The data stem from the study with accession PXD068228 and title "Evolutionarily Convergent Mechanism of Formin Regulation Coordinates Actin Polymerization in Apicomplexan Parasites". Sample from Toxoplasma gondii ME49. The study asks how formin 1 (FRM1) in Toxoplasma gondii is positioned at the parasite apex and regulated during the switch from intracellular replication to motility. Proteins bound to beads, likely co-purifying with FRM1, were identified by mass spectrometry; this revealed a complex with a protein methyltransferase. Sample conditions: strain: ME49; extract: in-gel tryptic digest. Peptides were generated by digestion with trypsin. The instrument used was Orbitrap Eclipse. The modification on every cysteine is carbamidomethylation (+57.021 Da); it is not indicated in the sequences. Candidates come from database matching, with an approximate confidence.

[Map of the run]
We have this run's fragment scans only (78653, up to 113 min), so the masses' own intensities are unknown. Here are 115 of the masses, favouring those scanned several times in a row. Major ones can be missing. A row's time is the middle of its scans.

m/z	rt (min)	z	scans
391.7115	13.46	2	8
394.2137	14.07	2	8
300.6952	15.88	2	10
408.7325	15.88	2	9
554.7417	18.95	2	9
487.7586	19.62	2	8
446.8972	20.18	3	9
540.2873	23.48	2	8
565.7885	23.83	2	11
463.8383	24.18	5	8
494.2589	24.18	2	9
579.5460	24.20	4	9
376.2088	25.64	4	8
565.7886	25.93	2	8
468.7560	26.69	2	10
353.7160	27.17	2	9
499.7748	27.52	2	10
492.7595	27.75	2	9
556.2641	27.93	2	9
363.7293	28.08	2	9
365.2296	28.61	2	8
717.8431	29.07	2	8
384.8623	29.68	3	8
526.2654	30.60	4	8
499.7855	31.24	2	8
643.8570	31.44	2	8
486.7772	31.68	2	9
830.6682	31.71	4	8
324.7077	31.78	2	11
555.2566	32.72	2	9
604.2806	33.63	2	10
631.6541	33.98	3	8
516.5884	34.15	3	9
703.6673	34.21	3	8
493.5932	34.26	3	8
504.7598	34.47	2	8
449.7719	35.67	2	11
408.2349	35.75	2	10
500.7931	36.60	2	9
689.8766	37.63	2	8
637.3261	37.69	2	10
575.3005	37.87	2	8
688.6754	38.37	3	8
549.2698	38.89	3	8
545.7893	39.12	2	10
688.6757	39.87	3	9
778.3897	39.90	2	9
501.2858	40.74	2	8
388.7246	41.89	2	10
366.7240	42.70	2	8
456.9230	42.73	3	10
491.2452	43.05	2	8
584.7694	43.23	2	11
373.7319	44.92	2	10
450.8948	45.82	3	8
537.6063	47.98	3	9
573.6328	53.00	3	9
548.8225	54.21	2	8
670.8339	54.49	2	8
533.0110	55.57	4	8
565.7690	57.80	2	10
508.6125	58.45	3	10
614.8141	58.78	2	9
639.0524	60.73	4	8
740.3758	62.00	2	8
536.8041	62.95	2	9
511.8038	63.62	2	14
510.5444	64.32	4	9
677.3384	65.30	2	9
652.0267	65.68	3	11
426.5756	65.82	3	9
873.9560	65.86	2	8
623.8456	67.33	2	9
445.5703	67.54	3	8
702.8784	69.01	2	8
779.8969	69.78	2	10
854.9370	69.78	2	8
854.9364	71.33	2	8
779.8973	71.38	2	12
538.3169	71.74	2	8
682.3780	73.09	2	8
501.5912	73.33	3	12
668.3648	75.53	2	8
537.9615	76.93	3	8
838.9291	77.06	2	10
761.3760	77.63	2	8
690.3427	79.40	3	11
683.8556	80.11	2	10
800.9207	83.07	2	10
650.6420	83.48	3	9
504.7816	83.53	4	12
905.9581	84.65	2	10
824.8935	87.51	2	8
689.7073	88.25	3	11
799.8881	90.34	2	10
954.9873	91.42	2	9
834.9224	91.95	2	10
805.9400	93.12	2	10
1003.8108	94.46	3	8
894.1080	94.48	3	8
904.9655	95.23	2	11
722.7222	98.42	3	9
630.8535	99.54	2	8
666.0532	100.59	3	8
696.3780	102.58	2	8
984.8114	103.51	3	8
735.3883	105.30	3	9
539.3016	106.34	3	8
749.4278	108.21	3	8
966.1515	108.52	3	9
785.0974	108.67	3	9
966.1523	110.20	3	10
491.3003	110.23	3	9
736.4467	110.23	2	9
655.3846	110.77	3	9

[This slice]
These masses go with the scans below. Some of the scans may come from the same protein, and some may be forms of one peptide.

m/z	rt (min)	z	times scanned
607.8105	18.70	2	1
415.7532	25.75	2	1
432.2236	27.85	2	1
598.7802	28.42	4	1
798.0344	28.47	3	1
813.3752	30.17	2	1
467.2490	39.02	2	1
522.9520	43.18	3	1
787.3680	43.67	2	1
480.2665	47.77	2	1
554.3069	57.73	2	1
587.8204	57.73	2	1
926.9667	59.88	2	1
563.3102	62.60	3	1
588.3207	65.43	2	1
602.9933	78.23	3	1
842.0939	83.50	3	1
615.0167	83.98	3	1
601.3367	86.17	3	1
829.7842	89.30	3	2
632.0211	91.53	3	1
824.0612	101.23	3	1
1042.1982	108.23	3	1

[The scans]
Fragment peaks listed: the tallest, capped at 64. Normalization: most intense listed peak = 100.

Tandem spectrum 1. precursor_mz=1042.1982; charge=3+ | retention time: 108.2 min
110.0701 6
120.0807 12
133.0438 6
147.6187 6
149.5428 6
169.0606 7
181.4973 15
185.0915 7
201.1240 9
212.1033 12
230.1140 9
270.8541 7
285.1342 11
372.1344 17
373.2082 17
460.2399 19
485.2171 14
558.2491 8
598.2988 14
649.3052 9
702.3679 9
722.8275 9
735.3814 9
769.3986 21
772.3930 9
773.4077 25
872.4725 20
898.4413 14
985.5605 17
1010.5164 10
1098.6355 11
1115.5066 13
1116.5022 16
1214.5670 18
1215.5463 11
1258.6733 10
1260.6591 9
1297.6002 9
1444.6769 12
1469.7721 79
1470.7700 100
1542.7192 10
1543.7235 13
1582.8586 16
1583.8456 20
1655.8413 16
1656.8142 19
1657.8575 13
Top candidate: FHSGQLVEGCVTQVLPNCLLVALESPEK (firm)
Peak assignments: 110.0701 immonium H, 120.0807 immonium F, 133.0438 immonium C(cam), 185.0915 internal SP, 201.1240 internal VT, 212.1033 internal PN, 230.1140 internal TQ, 285.1342 b2, 372.1344 internal PNC, 373.2082 y3, 460.2399 y4, 485.2171 internal LPNC, 558.2491 b10 2+, 598.2988 internal PNCLL, 649.3052 b12-H2O 2+, 702.3679 y6, 735.3814 y13 2+, 769.3986 b7, 773.4077 y7, 872.4725 y8, 898.4413 b8, 985.5605 y9, 1098.6355 y10, 1115.5066 b10, 1116.5022 b10 isotope, 1214.5670 b11, 1258.6733 y11, 1297.6002 b12-H2O, 1469.7721 y13, 1470.7700 y13 isotope, 1542.7192 b14, 1543.7235 b14 isotope, 1582.8586 y14, 1655.8413 b15

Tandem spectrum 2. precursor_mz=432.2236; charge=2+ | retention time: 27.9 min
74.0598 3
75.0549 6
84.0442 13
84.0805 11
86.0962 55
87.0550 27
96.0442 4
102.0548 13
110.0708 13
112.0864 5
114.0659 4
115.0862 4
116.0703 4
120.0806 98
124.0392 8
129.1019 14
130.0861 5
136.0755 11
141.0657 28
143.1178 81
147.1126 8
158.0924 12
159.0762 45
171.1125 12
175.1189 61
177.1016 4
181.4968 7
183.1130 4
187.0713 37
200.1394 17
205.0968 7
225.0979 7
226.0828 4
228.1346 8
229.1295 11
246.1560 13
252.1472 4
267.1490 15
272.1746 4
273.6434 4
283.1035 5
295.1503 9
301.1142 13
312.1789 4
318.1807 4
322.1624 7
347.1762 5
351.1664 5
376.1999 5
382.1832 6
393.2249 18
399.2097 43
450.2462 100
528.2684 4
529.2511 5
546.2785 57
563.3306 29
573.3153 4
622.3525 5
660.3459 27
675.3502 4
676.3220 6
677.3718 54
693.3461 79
Top candidate: GENLGFAR (firm)
Peak assignments: 84.0442 immonium E-H2O, 86.0962 immonium L/I, 87.0550 immonium N, 102.0548 immonium E, 112.0864 immonium R-NH3, 120.0806 immonium F, 158.0924 y1-NH3, 159.0762 a2, 175.1189 y1, 177.1016 internal GF-CO, 187.0713 b2, 200.1394 internal NL-CO, 205.0968 internal GF, 228.1346 internal NL, 229.1295 y2-NH3, 246.1560 y2, 283.1035 b3-H2O, 301.1142 b3, 376.1999 y3-NH3, 393.2249 y3, 450.2462 y4, 563.3306 y5, 660.3459 y6-NH3, 677.3718 y6
Probable second peptide in the scan: GIFFSHR, charge 2, m/z 432.23; its peaks: 171.1125 b2, 312.1789 y2, 318.1807 b3, 399.2097 y3, 546.2785 y4, 693.3461 y5

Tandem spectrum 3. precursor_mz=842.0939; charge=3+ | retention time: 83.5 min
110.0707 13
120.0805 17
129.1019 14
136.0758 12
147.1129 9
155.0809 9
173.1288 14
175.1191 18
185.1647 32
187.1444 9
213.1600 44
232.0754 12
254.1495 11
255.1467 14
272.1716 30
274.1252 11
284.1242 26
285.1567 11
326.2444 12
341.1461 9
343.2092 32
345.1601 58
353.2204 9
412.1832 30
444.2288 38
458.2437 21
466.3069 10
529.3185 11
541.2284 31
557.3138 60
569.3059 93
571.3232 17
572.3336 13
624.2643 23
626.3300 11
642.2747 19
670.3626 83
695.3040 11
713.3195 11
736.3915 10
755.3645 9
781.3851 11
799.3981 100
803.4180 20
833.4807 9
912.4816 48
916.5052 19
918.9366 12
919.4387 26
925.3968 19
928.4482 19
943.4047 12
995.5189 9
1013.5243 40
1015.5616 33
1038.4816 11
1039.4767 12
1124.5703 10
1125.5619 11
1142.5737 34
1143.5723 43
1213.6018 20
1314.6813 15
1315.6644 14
Top candidate: VIICALPGEQETAETLETPEAPR (firm)
Peak assignments: 155.0809 internal PG, 175.1191 y1, 185.1647 a2, 213.1600 b2, 232.0754 internal CA, 255.1467 y2-NH3, 272.1716 y2, 274.1252 internal IC, 284.1242 internal PGE, 285.1567 y5 2+, 326.2444 b3, 343.2092 y3, 345.1601 internal ICA, 412.1832 internal PGEQ, 458.2437 internal IICA, 529.3185 a5, 541.2284 internal PGEQE, 557.3138 b5, 569.3059 y5, 642.2747 internal PGEQET, 781.3851 y7-H2O, 799.3981 y7, 912.4816 y8, 918.9366 y17-H2O 2+, 919.4387 y17-NH3 2+, 995.5189 y9-H2O, 1013.5243 y9, 1124.5703 y10-H2O, 1142.5737 y10, 1143.5723 y10 isotope, 1213.6018 y11

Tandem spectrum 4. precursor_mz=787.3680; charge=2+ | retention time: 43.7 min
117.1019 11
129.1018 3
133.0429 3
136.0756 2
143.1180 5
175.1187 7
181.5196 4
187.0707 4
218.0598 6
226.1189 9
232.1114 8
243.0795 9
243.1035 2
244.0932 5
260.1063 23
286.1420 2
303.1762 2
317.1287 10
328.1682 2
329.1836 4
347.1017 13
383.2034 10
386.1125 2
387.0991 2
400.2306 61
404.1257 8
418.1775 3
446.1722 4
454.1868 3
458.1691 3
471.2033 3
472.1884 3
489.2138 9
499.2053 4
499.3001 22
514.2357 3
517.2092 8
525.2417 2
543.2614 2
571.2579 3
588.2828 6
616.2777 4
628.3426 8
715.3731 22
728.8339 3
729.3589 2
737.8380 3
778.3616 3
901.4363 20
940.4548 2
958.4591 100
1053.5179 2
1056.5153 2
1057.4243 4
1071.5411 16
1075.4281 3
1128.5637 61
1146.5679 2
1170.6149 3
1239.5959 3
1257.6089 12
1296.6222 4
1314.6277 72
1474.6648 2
Top candidate: VCGEGLGDASEVPGAR (firm)
Peak assignments: 133.0429 immonium C(cam), 175.1187 y1, 187.0707 internal GE, 218.0598 internal CG, 226.1189 internal PGA, 232.1114 a2, 244.0932 internal GEG, 260.1063 b2, 286.1420 internal LGD, 303.1762 y3, 317.1287 b3, 347.1017 internal CGE, 383.2034 y4-NH3, 400.2306 y4, 404.1257 internal CGEG, 418.1775 a4, 446.1722 b4, 499.3001 y5, 588.2828 a6, 616.2777 b6, 628.3426 y6, 715.3731 y7, 728.8339 y15-H2O 2+, 737.8380 y15 2+, 778.3616 parent-H2O 2+, 901.4363 y9, 940.4548 y10-H2O, 958.4591 y10, 1057.4243 b11-H2O, 1071.5411 y11, 1075.4281 b11, 1128.5637 y12, 1239.5959 y13-H2O, 1257.6089 y13, 1296.6222 y14-H2O, 1314.6277 y14, 1474.6648 y15

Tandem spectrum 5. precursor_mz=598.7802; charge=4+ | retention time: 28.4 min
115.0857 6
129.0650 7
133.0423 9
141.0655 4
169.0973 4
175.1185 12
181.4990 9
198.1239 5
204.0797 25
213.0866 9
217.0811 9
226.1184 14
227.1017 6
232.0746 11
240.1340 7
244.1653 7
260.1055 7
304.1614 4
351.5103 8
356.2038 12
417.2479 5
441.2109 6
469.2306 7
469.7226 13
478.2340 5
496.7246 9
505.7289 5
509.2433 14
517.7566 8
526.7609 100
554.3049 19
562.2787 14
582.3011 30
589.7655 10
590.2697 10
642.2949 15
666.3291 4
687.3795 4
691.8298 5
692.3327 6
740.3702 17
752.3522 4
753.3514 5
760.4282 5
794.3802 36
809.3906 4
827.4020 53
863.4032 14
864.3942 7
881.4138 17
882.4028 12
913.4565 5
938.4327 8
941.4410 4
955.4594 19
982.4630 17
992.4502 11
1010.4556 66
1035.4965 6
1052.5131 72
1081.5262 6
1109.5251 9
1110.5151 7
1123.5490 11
Top candidate: GAARPEPDSEVCAPQSGEHLER (firm)
Peak assignments: 129.0650 b2, 133.0423 immonium C(cam), 169.0973 internal AP, 175.1185 y1, 198.1239 internal PQ-CO, 204.0797 internal CA-CO, 213.0866 internal PD, 217.0811 internal SE, 226.1184 internal PQ, 227.1017 internal PE, 232.0746 internal CA, 260.1055 internal VC, 304.1614 y2, 351.5103 y9 3+, 356.2038 b4, 417.2479 y3, 441.2109 b9 2+, 469.2306 y8-H2O 2+, 469.7226 y8-NH3 2+, 478.2340 y8 2+, 496.7246 b10-H2O 2+, 505.7289 b10 2+, 517.7566 y9-H2O 2+, 526.7609 y9 2+, 554.3049 y4, 562.2787 y10 2+, 582.3011 b6, 642.2949 y11 2+, 691.8298 y12 2+, 692.3327 y12 2+ isotope, 740.3702 y6, 794.3802 b8, 809.3906 y7-H2O, 827.4020 y7, 863.4032 b9-H2O, 864.3942 b9-NH3, 881.4138 b9, 938.4327 y8-NH3, 955.4594 y8, 982.4630 a10, 992.4502 b10-H2O, 1010.4556 b10, 1035.4965 y9-NH3, 1052.5131 y9, 1081.5262 a11, 1109.5251 b11, 1123.5490 y10

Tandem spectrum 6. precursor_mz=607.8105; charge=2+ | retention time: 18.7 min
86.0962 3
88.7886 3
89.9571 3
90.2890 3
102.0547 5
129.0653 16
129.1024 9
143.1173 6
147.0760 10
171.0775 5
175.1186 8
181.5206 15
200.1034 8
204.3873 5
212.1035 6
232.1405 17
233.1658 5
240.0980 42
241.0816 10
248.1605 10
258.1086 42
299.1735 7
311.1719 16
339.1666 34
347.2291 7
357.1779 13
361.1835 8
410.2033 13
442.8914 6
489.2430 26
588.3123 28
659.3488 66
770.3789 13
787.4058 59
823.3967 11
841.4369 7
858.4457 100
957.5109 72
Top candidate: EQVAQAVQEGR (firm)
Peak assignments: 102.0547 a1, 175.1186 y1, 200.1034 internal AQ, 232.1405 y2, 240.0980 b2-H2O, 241.0816 b2-NH3, 258.1086 b2, 299.1735 internal QVA, 339.1666 b3-H2O, 357.1779 b3, 361.1835 y3, 410.2033 b4-H2O, 489.2430 y4, 588.3123 y5, 659.3488 y6, 770.3789 y7-NH3, 787.4058 y7, 858.4457 y8, 957.5109 y9

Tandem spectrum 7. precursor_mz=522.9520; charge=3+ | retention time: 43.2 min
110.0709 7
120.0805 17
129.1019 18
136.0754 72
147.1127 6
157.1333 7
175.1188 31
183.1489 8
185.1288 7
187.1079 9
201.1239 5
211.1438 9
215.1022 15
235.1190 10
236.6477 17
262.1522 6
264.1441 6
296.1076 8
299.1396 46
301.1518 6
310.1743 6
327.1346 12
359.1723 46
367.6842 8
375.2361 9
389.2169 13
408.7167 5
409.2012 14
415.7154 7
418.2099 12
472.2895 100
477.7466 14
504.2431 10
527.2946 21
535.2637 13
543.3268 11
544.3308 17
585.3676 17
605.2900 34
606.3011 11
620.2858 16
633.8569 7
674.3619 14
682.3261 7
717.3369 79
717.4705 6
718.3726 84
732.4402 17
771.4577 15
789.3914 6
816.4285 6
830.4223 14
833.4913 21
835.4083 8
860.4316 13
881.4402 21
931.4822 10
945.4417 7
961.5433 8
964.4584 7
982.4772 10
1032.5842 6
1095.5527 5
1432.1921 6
Top candidate: DGKPHAQTFLPLSR (firm)
Peak assignments: 110.0709 immonium H, 120.0805 immonium F, 175.1188 y1, 183.1489 internal LP-CO, 201.1239 internal LS, 211.1438 internal LP, 235.1190 internal PH, 236.6477 y4 2+, 262.1522 y2, 301.1518 b3, 359.1723 b7-NH3 2+, 367.6842 b7 2+, 375.2361 y3, 409.2012 b8-H2O 2+, 418.2099 b8 2+, 472.2895 y4, 535.2637 b5, 585.3676 y5, 606.3011 b6, 633.8569 y11 2+, 717.3369 b7-NH3, 732.4402 y6, 833.4913 y7, 835.4083 b8, 961.5433 y8, 964.4584 b9-H2O, 982.4772 b9, 1032.5842 y9, 1095.5527 b10

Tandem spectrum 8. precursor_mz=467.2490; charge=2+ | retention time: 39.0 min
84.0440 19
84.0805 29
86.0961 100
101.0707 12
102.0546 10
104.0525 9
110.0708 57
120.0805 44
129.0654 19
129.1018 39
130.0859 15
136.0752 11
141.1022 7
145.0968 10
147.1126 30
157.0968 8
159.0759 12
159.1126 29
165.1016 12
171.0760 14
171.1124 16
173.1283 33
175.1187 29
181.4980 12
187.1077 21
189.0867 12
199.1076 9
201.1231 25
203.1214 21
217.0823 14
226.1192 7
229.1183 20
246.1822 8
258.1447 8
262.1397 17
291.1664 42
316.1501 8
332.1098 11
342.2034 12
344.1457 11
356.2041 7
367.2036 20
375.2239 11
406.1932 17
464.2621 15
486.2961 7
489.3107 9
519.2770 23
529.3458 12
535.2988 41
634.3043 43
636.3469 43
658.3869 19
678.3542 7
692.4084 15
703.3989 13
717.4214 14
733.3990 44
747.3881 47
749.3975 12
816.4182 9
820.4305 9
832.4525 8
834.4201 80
Top candidate: VSLDLDGSK (firm)
Peak assignments: 84.0805 immonium K-NH3, 86.0961 immonium L/I, 129.1018 y1-H2O, 130.0859 y1-NH3, 147.1126 y1, 159.1126 a2, 187.1077 b2, 291.1664 y3, 316.1501 internal SLD, 342.2034 internal LDL, 344.1457 internal DLD, 406.1932 y4, 519.2770 y5, 634.3043 y6, 747.3881 y7, 834.4201 y8

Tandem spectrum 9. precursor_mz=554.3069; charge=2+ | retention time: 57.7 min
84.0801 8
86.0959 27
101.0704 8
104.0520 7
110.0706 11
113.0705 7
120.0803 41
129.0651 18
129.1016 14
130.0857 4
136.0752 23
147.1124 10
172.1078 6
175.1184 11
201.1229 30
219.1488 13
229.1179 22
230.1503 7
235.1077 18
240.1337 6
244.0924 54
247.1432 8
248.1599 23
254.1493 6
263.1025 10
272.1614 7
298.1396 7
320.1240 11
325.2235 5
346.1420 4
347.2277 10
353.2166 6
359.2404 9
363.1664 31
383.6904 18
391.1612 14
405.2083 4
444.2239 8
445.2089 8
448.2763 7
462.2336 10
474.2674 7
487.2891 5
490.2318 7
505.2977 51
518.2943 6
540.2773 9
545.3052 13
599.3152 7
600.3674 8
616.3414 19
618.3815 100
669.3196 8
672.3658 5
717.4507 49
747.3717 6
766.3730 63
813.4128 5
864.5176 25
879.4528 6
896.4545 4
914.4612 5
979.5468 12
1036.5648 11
Top candidate: AGDFVLGTVTK (firm)
Peak assignments: 84.0801 immonium K-NH3, 86.0959 immonium L/I, 101.0704 a2, 120.0803 immonium F, 129.0651 b2, 129.1016 y1-H2O, 130.0857 y1-NH3, 147.1124 y1, 201.1229 internal TV, 219.1488 internal FV-CO, 230.1503 y2-H2O, 235.1077 internal DF-CO, 244.0924 b3, 247.1432 internal FV, 248.1599 y2, 254.1493 internal LGT-H2O, 263.1025 internal DF, 272.1614 internal LGT, 320.1240 internal GDF, 347.2277 y3, 363.1664 a4, 391.1612 b4, 448.2763 y4, 462.2336 a5, 487.2891 y5-H2O, 490.2318 b5, 505.2977 y5, 545.3052 parent-H2O 2+, 600.3674 y6-H2O, 618.3815 y6, 717.4507 y7, 864.5176 y8, 979.5468 y9, 1036.5648 y10
Probable second peptide in the scan: KIQNDVDTMAADALR, charge 3, m/z 554.28; its peaks: 175.1184 y1, 359.2404 y3, 474.2674 y4, 599.3152 b5, 616.3414 y6, 813.4128 b7, 914.4612 b8

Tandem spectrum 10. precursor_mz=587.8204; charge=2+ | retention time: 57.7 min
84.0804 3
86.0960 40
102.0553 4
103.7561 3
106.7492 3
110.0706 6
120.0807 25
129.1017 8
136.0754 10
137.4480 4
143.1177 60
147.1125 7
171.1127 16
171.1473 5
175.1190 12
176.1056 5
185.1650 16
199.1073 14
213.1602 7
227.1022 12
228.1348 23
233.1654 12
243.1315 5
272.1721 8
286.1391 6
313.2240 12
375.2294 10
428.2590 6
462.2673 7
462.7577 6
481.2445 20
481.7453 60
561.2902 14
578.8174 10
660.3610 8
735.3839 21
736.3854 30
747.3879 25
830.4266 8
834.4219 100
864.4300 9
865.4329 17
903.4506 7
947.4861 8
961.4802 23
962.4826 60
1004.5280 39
Top candidate: GLGLSSVADVEK (tentative) or GLGISSVADVEK (tentative)
Peak assignments for the leading candidate: 84.0804 immonium K-NH3, 86.0960 immonium L/I, 102.0553 immonium E, 129.1017 y1-H2O, 143.1177 a2, 147.1125 y1, 171.1127 b2, 228.1348 b3, 286.1391 internal VAD, 375.2294 y3, 561.2902 y5, 578.8174 parent-H2O 2+, 660.3610 y6, 747.3879 y7, 834.4219 y8, 1004.5280 y10

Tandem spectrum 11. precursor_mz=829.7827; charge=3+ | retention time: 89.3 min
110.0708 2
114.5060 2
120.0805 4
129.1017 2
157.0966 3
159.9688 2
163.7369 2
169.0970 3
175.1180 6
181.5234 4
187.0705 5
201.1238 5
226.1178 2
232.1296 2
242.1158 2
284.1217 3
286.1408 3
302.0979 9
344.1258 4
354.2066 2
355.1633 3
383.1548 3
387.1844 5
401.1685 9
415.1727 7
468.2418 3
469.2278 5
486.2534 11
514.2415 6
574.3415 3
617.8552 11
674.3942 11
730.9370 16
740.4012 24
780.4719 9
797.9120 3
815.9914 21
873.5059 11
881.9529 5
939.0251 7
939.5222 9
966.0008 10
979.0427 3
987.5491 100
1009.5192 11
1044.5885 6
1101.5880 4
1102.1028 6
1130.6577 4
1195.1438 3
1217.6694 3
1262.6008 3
Top candidate: VGEDLPMDAVLLSPGAAVRPGAPVR (firm)
Peak assignments: 129.1017 a2, 157.0966 b2, 169.0970 internal AP, 175.1180 y1, 187.0705 internal GE, 201.1238 internal LS, 226.1178 internal PGA, 286.1408 b3, 302.0979 internal GED, 344.1258 internal PMD, 383.1548 b4-H2O, 401.1685 b4, 574.3415 y12 2+, 617.8552 y13 2+, 674.3942 y14 2+, 730.9370 y15 2+, 780.4719 y16 2+, 815.9914 y17 2+, 873.5059 y18 2+, 939.0251 y19 2+, 939.5222 y19 2+ isotope, 979.0427 y20-NH3 2+, 987.5491 y20 2+, 1130.6577 y12-NH3, 1217.6694 y13-NH3

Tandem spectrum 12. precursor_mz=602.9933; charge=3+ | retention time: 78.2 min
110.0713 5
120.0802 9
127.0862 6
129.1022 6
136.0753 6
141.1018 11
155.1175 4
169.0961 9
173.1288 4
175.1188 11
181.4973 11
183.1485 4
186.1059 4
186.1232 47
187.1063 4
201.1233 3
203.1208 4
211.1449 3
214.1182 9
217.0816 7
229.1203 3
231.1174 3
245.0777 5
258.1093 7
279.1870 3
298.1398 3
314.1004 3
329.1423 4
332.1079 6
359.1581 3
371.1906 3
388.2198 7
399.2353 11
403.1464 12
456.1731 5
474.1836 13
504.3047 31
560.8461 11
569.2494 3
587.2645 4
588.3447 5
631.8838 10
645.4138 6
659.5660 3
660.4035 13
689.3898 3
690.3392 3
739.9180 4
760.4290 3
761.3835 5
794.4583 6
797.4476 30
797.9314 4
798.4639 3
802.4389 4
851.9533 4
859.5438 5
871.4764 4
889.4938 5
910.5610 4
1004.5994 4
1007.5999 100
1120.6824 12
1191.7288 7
Top candidate: NVDTDAALPLHSVLSVR (firm)
Peak assignments: 110.0713 immonium H, 169.0961 internal SV-H2O, 173.1288 internal LS-CO, 175.1188 y1, 183.1485 internal LP-CO, 186.1232 a2, 187.1063 internal SV, 201.1233 internal LS, 211.1449 internal LP, 214.1182 b2, 217.0816 internal DT, 258.1093 internal DAA, 314.1004 internal DTD-H2O, 329.1423 b3, 332.1079 internal DTD, 359.1581 internal TDAA, 371.1906 internal DAAL, 399.2353 y7 2+, 403.1464 internal DTDA, 504.3047 y9 2+, 560.8461 y10 2+, 631.8838 y12 2+, 660.4035 y6, 689.3898 y13 2+, 739.9180 y14 2+, 1007.5999 y9, 1120.6824 y10, 1191.7288 y11

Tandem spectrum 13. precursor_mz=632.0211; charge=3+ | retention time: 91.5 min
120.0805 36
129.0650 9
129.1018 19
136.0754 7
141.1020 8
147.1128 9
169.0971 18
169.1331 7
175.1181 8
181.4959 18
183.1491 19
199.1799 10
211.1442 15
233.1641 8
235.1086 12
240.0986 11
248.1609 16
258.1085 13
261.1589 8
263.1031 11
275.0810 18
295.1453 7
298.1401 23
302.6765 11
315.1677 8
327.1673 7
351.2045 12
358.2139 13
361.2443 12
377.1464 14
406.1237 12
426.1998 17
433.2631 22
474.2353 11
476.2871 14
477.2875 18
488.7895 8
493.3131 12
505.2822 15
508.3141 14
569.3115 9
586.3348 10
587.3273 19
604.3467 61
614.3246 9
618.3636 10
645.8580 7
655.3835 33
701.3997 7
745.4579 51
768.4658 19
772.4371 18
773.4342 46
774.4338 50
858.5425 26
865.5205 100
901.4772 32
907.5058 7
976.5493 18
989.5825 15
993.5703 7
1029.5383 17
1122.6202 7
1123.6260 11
Top candidate: KSFLQPAEQPLFFLTK (firm)
Peak assignments: 120.0805 immonium F, 129.1018 y1-H2O, 141.1020 internal PA-CO, 147.1128 y1, 169.0971 internal PA, 183.1491 internal PL-CO, 211.1442 internal PL, 233.1641 internal FL-CO, 235.1086 internal SF, 240.0986 internal EQ-H2O, 248.1609 y2, 258.1085 internal EQ, 261.1589 internal FL, 295.1453 internal FF, 298.1401 internal PAE, 302.6765 b5 2+, 351.2045 b6 2+, 358.2139 internal PLF, 361.2443 y3, 426.1998 internal QPAE, 433.2631 y7 2+, 476.2871 b4, 505.2822 internal PLFF, 508.3141 y4, 586.3348 b5-H2O, 604.3467 b5, 618.3636 internal PLFFL, 645.8580 y11 2+, 655.3835 y5, 701.3997 b6, 768.4658 y6, 772.4371 b7, 865.5205 y7, 901.4772 b8, 976.5493 y8-NH3, 993.5703 y8, 1029.5383 b9, 1122.6202 y9

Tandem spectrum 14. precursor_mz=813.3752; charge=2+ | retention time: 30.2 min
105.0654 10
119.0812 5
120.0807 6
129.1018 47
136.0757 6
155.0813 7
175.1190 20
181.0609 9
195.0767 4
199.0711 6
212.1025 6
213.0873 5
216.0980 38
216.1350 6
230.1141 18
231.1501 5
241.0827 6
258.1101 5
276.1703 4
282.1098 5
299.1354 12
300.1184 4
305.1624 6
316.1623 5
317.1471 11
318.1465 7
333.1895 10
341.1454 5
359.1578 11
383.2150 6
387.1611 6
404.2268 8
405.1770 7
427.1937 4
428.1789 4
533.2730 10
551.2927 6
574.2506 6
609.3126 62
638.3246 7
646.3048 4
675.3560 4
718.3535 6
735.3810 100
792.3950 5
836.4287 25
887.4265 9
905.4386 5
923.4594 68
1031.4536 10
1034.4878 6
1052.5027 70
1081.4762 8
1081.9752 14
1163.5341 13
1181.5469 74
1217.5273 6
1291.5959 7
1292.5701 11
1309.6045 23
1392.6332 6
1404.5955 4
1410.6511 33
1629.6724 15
Top candidate: SQTQEESTPSFASAR (firm)
Peak assignments: 120.0807 immonium F, 175.1190 y1, 199.0711 b2-NH3, 212.1025 internal QT-H2O, 216.0980 b2, 230.1141 internal QT, 258.1101 internal QE, 299.1354 b3-H2O, 300.1184 b3-NH3, 316.1623 y3-NH3, 317.1471 b3, 333.1895 y3, 341.1454 internal TQE-H2O, 359.1578 internal TQE, 404.2268 y4, 427.1937 b4-H2O, 428.1789 b4-NH3, 551.2927 y5, 574.2506 b5, 638.3246 y6, 646.3048 y12-H2O 2+, 718.3535 y7-NH3, 735.3810 y7, 836.4287 y8, 923.4594 y9, 1034.4878 y10-H2O, 1052.5027 y10, 1163.5341 y11-H2O, 1181.5469 y11, 1291.5959 y12-H2O, 1292.5701 y12-NH3, 1309.6045 y12, 1392.6332 y13-H2O, 1410.6511 y13

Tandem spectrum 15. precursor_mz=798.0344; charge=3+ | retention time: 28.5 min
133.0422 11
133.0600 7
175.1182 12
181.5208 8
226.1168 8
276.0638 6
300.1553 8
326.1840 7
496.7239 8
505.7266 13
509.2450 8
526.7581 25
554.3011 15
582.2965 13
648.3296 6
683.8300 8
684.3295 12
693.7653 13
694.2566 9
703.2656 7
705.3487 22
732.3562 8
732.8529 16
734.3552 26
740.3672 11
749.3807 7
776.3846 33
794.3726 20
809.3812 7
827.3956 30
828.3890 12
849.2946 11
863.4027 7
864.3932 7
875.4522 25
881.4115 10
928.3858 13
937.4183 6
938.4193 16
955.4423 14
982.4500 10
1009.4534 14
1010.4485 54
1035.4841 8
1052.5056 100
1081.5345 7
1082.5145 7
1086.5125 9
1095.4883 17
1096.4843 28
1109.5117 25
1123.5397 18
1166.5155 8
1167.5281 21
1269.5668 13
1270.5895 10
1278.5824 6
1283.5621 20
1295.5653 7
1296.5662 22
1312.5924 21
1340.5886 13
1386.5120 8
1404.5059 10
Same neutral mass as scan 5, at another charge and at about the same time. Shared peaks include that scan's y1, y4, y6, y7, y8, y9, y9 2+ and y10.
Top candidate: GAARPEPDSEVCAPQSGEHLER (firm)
Peak assignments: 133.0422 immonium C(cam), 175.1182 y1, 226.1168 internal PQ, 496.7239 b10-H2O 2+, 505.7266 b10 2+, 526.7581 y9 2+, 554.3011 y4, 582.2965 b6, 740.3672 y6, 794.3726 b8, 809.3812 y7-H2O, 827.3956 y7, 863.4027 b9-H2O, 881.4115 b9, 938.4193 y8-NH3, 955.4423 y8, 982.4500 a10, 1010.4485 b10, 1035.4841 y9-NH3, 1052.5056 y9, 1109.5117 b11, 1123.5397 y10, 1283.5621 y11, 1312.5924 a13, 1340.5886 b13
Probable second peptide in the scan: DAIEASAEEQTSTSR, charge 2, m/z 797.86; its peaks: 300.1553 b3, 937.4183 y8, 1095.4883 y10, 1166.5155 y11, 1295.5653 y12

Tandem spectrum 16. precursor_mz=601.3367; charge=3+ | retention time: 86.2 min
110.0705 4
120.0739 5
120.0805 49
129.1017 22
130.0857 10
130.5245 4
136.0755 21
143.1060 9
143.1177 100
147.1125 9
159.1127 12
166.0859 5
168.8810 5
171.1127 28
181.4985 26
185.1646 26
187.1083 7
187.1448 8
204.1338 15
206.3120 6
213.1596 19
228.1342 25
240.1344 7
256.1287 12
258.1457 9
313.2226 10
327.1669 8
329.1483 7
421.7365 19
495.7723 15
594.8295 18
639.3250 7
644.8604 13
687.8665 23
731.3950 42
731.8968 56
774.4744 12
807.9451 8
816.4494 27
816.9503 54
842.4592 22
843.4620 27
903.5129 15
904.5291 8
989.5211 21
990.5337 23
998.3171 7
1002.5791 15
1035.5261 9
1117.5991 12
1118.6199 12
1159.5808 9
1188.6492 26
Top candidate: GLGLSSVADVEKELTVGK (tentative) or GLGISSVADVEKELTVGK (tentative)
Peak assignments for the leading candidate: 129.1017 y1-H2O, 130.0857 y1-NH3, 143.1177 a2, 147.1125 y1, 171.1127 b2, 187.1083 y2-NH3, 204.1338 y2, 228.1342 b3, 240.1344 internal EK-H2O, 258.1457 internal EK, 594.8295 y11 2+, 687.8665 y13 2+, 731.3950 y14 2+, 731.8968 y14 2+ isotope, 774.4744 y7, 807.9451 y16-NH3 2+, 816.4494 y16 2+, 903.5129 y8, 1002.5791 y9, 1117.5991 y10, 1188.6492 y11

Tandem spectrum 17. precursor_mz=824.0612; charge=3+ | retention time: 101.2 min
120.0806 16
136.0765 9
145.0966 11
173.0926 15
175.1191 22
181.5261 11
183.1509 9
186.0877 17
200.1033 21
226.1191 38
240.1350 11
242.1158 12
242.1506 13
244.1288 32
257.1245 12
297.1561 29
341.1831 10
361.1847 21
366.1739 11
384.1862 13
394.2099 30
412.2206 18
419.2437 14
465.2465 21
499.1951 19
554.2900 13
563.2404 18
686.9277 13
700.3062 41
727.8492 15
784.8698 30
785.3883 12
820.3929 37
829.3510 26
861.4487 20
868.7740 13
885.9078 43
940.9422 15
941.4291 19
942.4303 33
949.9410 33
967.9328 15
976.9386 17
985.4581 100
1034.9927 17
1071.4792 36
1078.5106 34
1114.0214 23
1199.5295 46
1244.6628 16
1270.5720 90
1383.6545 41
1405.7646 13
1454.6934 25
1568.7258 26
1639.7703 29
Top candidate: AATASVAQMANALAQELEHSDADR (firm)
Peak assignments: 145.0966 internal AT-CO, 173.0926 internal AT, 175.1191 y1, 186.0877 internal AN, 200.1033 internal AQ, 226.1191 b3-H2O, 244.1288 b3, 257.1245 internal ANA, 297.1561 b4-H2O, 361.1847 y3, 384.1862 b5-H2O, 554.2900 b7-H2O, 563.2404 y5, 700.3062 y6, 727.8492 y13 2+, 784.8698 y14 2+, 820.3929 y15 2+, 829.3510 y7, 885.9078 y16 2+, 940.9422 y17-H2O 2+, 941.4291 y17-NH3 2+, 942.4303 y8, 949.9410 y17 2+, 976.9386 y18-NH3 2+, 985.4581 y18 2+, 1034.9927 y19 2+, 1071.4792 y9, 1078.5106 y20 2+, 1114.0214 y21 2+, 1199.5295 y10, 1270.5720 y11, 1383.6545 y12, 1454.6934 y13, 1568.7258 y14, 1639.7703 y15

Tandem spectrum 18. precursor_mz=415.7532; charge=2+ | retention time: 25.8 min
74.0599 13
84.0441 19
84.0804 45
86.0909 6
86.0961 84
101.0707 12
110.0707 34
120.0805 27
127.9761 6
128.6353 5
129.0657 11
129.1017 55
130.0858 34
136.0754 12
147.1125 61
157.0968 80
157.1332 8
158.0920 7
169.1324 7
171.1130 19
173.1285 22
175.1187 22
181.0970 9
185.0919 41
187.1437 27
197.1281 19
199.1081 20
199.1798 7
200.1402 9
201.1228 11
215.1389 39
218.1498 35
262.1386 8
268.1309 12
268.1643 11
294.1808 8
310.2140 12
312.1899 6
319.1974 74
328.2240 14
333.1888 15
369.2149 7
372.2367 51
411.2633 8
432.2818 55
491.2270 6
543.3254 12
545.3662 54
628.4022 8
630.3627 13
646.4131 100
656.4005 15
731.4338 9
Top candidate: SPTLLTAK (firm)
Peak assignments: 74.0599 immonium T, 84.0804 immonium K-NH3, 86.0961 immonium L/I, 129.1017 y1-H2O, 130.0858 y1-NH3, 147.1125 y1, 157.0968 a2, 171.1130 internal PT-CO, 181.0970 internal PT-H2O, 185.0919 b2, 187.1437 internal TL-CO, 197.1281 internal TL-H2O, 199.1081 internal PT, 200.1402 y2-H2O, 201.1228 y2-NH3, 215.1389 internal TL, 218.1498 y2, 268.1309 b3-H2O, 294.1808 internal PTL-H2O, 310.2140 internal TLL-H2O, 312.1899 internal PTL, 319.1974 y3, 328.2240 internal TLL, 372.2367 y7 2+, 432.2818 y4, 545.3662 y5, 628.4022 y6-H2O, 646.4131 y6

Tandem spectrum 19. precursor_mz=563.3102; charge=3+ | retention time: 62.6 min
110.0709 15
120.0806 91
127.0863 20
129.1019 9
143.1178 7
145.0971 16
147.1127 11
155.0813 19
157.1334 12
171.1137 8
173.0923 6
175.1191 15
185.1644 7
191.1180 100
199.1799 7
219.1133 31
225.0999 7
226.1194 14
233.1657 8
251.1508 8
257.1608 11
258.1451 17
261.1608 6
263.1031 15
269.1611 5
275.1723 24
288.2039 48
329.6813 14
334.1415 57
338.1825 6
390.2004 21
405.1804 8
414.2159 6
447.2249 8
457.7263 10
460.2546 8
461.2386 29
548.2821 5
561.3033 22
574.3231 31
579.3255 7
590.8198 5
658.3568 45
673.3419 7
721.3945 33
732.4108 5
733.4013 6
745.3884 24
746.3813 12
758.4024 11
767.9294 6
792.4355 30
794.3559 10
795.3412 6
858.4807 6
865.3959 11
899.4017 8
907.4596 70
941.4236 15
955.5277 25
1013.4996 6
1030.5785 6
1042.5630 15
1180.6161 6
Top candidate: GPAAVLHSPLSPTGDLR (firm)
Peak assignments: 110.0709 immonium H, 127.0863 a2, 155.0813 b2, 175.1191 y1, 226.1194 b3, 288.2039 y2, 329.6813 y6 2+, 338.1825 internal LHS, 460.2546 y4, 561.3033 y5, 658.3568 y6, 733.4013 b8, 745.3884 y7, 858.4807 y8, 955.5277 y9, 1030.5785 b11, 1042.5630 y10
Probable second peptide in the scan: AFDAFLADQK, charge 2, m/z 563.28; its peaks: 147.1127 y1, 219.1133 b2, 275.1723 y2, 334.1415 b3, 390.2004 y3, 405.1804 b4, 461.2386 y4, 574.3231 y5, 721.3945 y6, 792.4355 y7, 907.4596 y8

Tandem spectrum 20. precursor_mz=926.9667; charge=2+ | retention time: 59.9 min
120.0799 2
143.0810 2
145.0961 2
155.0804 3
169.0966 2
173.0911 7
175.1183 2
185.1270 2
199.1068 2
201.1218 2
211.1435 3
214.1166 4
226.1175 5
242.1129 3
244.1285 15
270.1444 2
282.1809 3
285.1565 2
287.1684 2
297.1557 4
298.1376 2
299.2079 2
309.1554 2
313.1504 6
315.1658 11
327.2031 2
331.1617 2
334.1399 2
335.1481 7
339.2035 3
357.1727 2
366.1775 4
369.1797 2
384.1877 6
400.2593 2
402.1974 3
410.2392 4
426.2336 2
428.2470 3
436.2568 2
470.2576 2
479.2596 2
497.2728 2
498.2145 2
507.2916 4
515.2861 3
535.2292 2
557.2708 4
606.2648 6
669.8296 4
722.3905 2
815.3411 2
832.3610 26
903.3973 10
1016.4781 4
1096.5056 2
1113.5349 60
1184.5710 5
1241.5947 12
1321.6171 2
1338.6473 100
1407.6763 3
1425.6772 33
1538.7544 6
Top candidate: TAAALSPGAPLAPEAAECR (firm)
Peak assignments: 143.0810 internal AA, 145.0961 a2, 155.0804 b2-H2O, 169.0966 internal AP, 173.0911 b2, 175.1183 y1, 185.1270 internal AL, 201.1218 internal LS, 211.1435 internal PL, 214.1166 internal AAA, 226.1175 b3-H2O, 242.1129 internal SPG, 244.1285 b3, 282.1809 internal APL, 287.1684 a4, 297.1557 b4-H2O, 298.1376 internal APE, 313.1504 internal SPGA, 315.1658 b4, 327.2031 internal AAAL, 335.1481 y2, 339.2035 internal GAPL, 410.2392 b5-H2O, 428.2470 b5, 436.2568 internal PGAPL, 497.2728 b6-H2O, 507.2916 internal PGAPLA, 515.2861 b6, 535.2292 y4, 557.2708 y10 2+, 606.2648 y5, 669.8296 y13 2+, 815.3411 y7-NH3, 832.3610 y7, 903.3973 y8, 1016.4781 y9, 1096.5056 y10-NH3, 1113.5349 y10, 1184.5710 y11, 1241.5947 y12, 1321.6171 y13-NH3, 1338.6473 y13, 1407.6763 y14-H2O, 1425.6772 y14, 1538.7544 y15

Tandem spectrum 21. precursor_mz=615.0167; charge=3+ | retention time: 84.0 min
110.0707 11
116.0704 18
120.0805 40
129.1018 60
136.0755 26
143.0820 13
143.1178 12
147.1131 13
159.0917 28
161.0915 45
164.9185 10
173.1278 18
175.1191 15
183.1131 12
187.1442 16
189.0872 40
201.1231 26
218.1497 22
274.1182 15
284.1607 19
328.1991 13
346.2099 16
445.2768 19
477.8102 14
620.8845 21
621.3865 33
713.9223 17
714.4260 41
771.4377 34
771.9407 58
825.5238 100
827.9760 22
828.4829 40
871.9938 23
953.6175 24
Top candidate: TSLDWSSIKPGLLVQAK (firm)
Peak assignments: 129.1018 y1-H2O, 147.1131 y1, 159.0917 immonium W, 161.0915 a2, 189.0872 b2, 201.1231 y2-NH3, 218.1497 y2, 274.1182 internal WS, 284.1607 b3-H2O, 328.1991 y3-H2O, 346.2099 y3, 445.2768 y4, 620.8845 y12 2+, 713.9223 y13 2+, 771.4377 y14 2+, 771.9407 y14 2+ isotope, 825.5238 y8, 827.9760 y15 2+, 828.4829 y15 2+ isotope, 953.6175 y9

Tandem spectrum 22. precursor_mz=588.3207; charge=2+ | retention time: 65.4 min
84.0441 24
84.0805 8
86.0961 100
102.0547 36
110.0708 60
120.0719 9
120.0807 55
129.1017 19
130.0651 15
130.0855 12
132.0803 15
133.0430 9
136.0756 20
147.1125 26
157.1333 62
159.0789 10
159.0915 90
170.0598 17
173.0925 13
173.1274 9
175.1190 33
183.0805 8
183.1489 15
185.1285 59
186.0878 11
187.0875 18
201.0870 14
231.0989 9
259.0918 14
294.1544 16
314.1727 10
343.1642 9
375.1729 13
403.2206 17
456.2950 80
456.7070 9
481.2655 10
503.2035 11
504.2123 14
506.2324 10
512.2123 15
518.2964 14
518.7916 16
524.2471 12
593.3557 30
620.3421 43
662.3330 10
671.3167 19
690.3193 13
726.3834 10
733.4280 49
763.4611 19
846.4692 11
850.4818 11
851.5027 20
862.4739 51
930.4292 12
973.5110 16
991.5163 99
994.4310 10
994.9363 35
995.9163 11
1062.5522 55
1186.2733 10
Top candidate: LAEELCTLVK (firm)
Peak assignments: 84.0441 immonium E-H2O, 84.0805 immonium K-NH3, 86.0961 immonium L/I, 102.0547 immonium E, 129.1017 y1-H2O, 130.0855 y1-NH3, 133.0430 immonium C(cam), 147.1125 y1, 157.1333 a2, 185.1285 b2, 314.1727 b3, 375.1729 internal LCT, 504.2123 internal ELCT, 620.3421 y5, 733.4280 y6, 862.4739 y7, 973.5110 y8-H2O, 991.5163 y8, 1062.5522 y9
Probable second peptide in the scan: VGHHSTSDDSFQYRPSGELEAWGQSGIHPIAR, charge 6, m/z 587.78; its peaks: 175.1190 y1, 294.1544 b3, 456.2950 y4, 593.3557 y5, 763.4611 y7

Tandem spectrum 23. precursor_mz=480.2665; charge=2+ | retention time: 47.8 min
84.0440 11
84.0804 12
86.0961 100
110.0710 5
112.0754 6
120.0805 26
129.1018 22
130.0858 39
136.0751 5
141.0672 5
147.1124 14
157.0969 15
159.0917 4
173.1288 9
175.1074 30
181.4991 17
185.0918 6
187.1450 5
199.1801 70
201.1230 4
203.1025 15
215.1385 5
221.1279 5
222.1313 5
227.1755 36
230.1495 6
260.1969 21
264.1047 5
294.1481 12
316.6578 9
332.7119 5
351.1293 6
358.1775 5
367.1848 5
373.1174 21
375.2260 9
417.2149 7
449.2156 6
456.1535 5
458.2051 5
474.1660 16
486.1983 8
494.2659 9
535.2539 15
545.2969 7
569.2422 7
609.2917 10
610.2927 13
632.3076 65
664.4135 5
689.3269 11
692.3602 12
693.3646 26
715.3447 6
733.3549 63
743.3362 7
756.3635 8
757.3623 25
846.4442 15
Top candidate: LLTPCDLK (firm)
Peak assignments: 84.0804 immonium K-NH3, 86.0961 immonium L/I, 129.1018 y1-H2O, 130.0858 y1-NH3, 147.1124 y1, 187.1450 internal LT-CO, 199.1801 a2, 215.1385 internal LT, 227.1755 b2, 260.1969 y2, 316.6578 y5 2+, 358.1775 y6-H2O 2+, 367.1848 y6 2+, 373.1174 internal PCD, 375.2260 y3, 474.1660 internal TPCD, 486.1983 internal PCDL, 535.2539 y4, 632.3076 y5, 715.3447 y6-H2O, 733.3549 y6, 846.4442 y7

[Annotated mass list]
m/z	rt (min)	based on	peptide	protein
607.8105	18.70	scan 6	EQVAQAVQEGR	Pre-rRNA processing protein (S8GF05)
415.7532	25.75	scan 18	SPTLLTAK	Pre-rRNA processing protein (S8GF05)
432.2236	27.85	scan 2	GENLGFAR	Pre-rRNA processing protein (S8GF05)
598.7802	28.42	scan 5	GAARPEPDSEVCAPQSGEHLER	Pre-rRNA processing protein (S8GF05)
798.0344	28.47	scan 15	GAARPEPDSEVCAPQSGEHLER	Pre-rRNA processing protein (S8GF05)
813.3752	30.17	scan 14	SQTQEESTPSFASAR	Pre-rRNA processing protein (S8GF05)
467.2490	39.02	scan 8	VSLDLDGSK	Pre-rRNA processing protein (S8GF05)
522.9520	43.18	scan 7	DGKPHAQTFLPLSR	Pre-rRNA processing protein (S8GF05)
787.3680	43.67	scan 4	VCGEGLGDASEVPGAR	Pre-rRNA processing protein (S8GF05)
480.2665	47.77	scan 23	LLTPCDLK	Pre-rRNA processing protein (S8GF05)
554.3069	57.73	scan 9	AGDFVLGTVTK	Pre-rRNA processing protein (S8GF05)
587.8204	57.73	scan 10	GLGLSSVADVEK (I or L uncertain)	Pre-rRNA processing protein (S8GF05)
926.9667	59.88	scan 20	TAAALSPGAPLAPEAAECR	Pre-rRNA processing protein (S8GF05)
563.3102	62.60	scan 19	GPAAVLHSPLSPTGDLR	Pre-rRNA processing protein (S8GF05)
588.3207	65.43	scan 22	LAEELCTLVK	Pre-rRNA processing protein (S8GF05)
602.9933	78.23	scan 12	NVDTDAALPLHSVLSVR	Pre-rRNA processing protein (S8GF05)
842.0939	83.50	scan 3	VIICALPGEQETAETLETPEAPR	Pre-rRNA processing protein (S8GF05)
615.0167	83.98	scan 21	TSLDWSSIKPGLLVQAK	Pre-rRNA processing protein (S8GF05)
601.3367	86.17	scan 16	GLGLSSVADVEKELTVGK (I or L uncertain)	Pre-rRNA processing protein (S8GF05)
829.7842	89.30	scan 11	VGEDLPMDAVLLSPGAAVRPGAPVR	Pre-rRNA processing protein (S8GF05)
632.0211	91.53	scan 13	KSFLQPAEQPLFFLTK	Pre-rRNA processing protein (S8GF05)
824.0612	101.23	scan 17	AATASVAQMANALAQELEHSDADR	Pre-rRNA processing protein (S8GF05)
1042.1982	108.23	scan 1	FHSGQLVEGCVTQVLPNCLLVALESPEK	Pre-rRNA processing protein (S8GF05)

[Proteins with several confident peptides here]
- Scans 1, 2, 3, 4, 5, 6, 7, 8, 9, 10, 11, 12, 13, 14, 15, 16, 17, 18, 19, 20, 21, 22 and 23: 22 peptides of Pre-rRNA processing protein (TGME49_225125, S8GF05). These scans cover residues 86-107, 150-194, 295-311, 321-343, 383-399, 556-572, 618-636, 660-678, 803-818, 892-902, 926-934, 943-950, 1036-1070, 1077-1100, 1320-1347, 1663-1670 and 1683-1700 of its 2865 residues.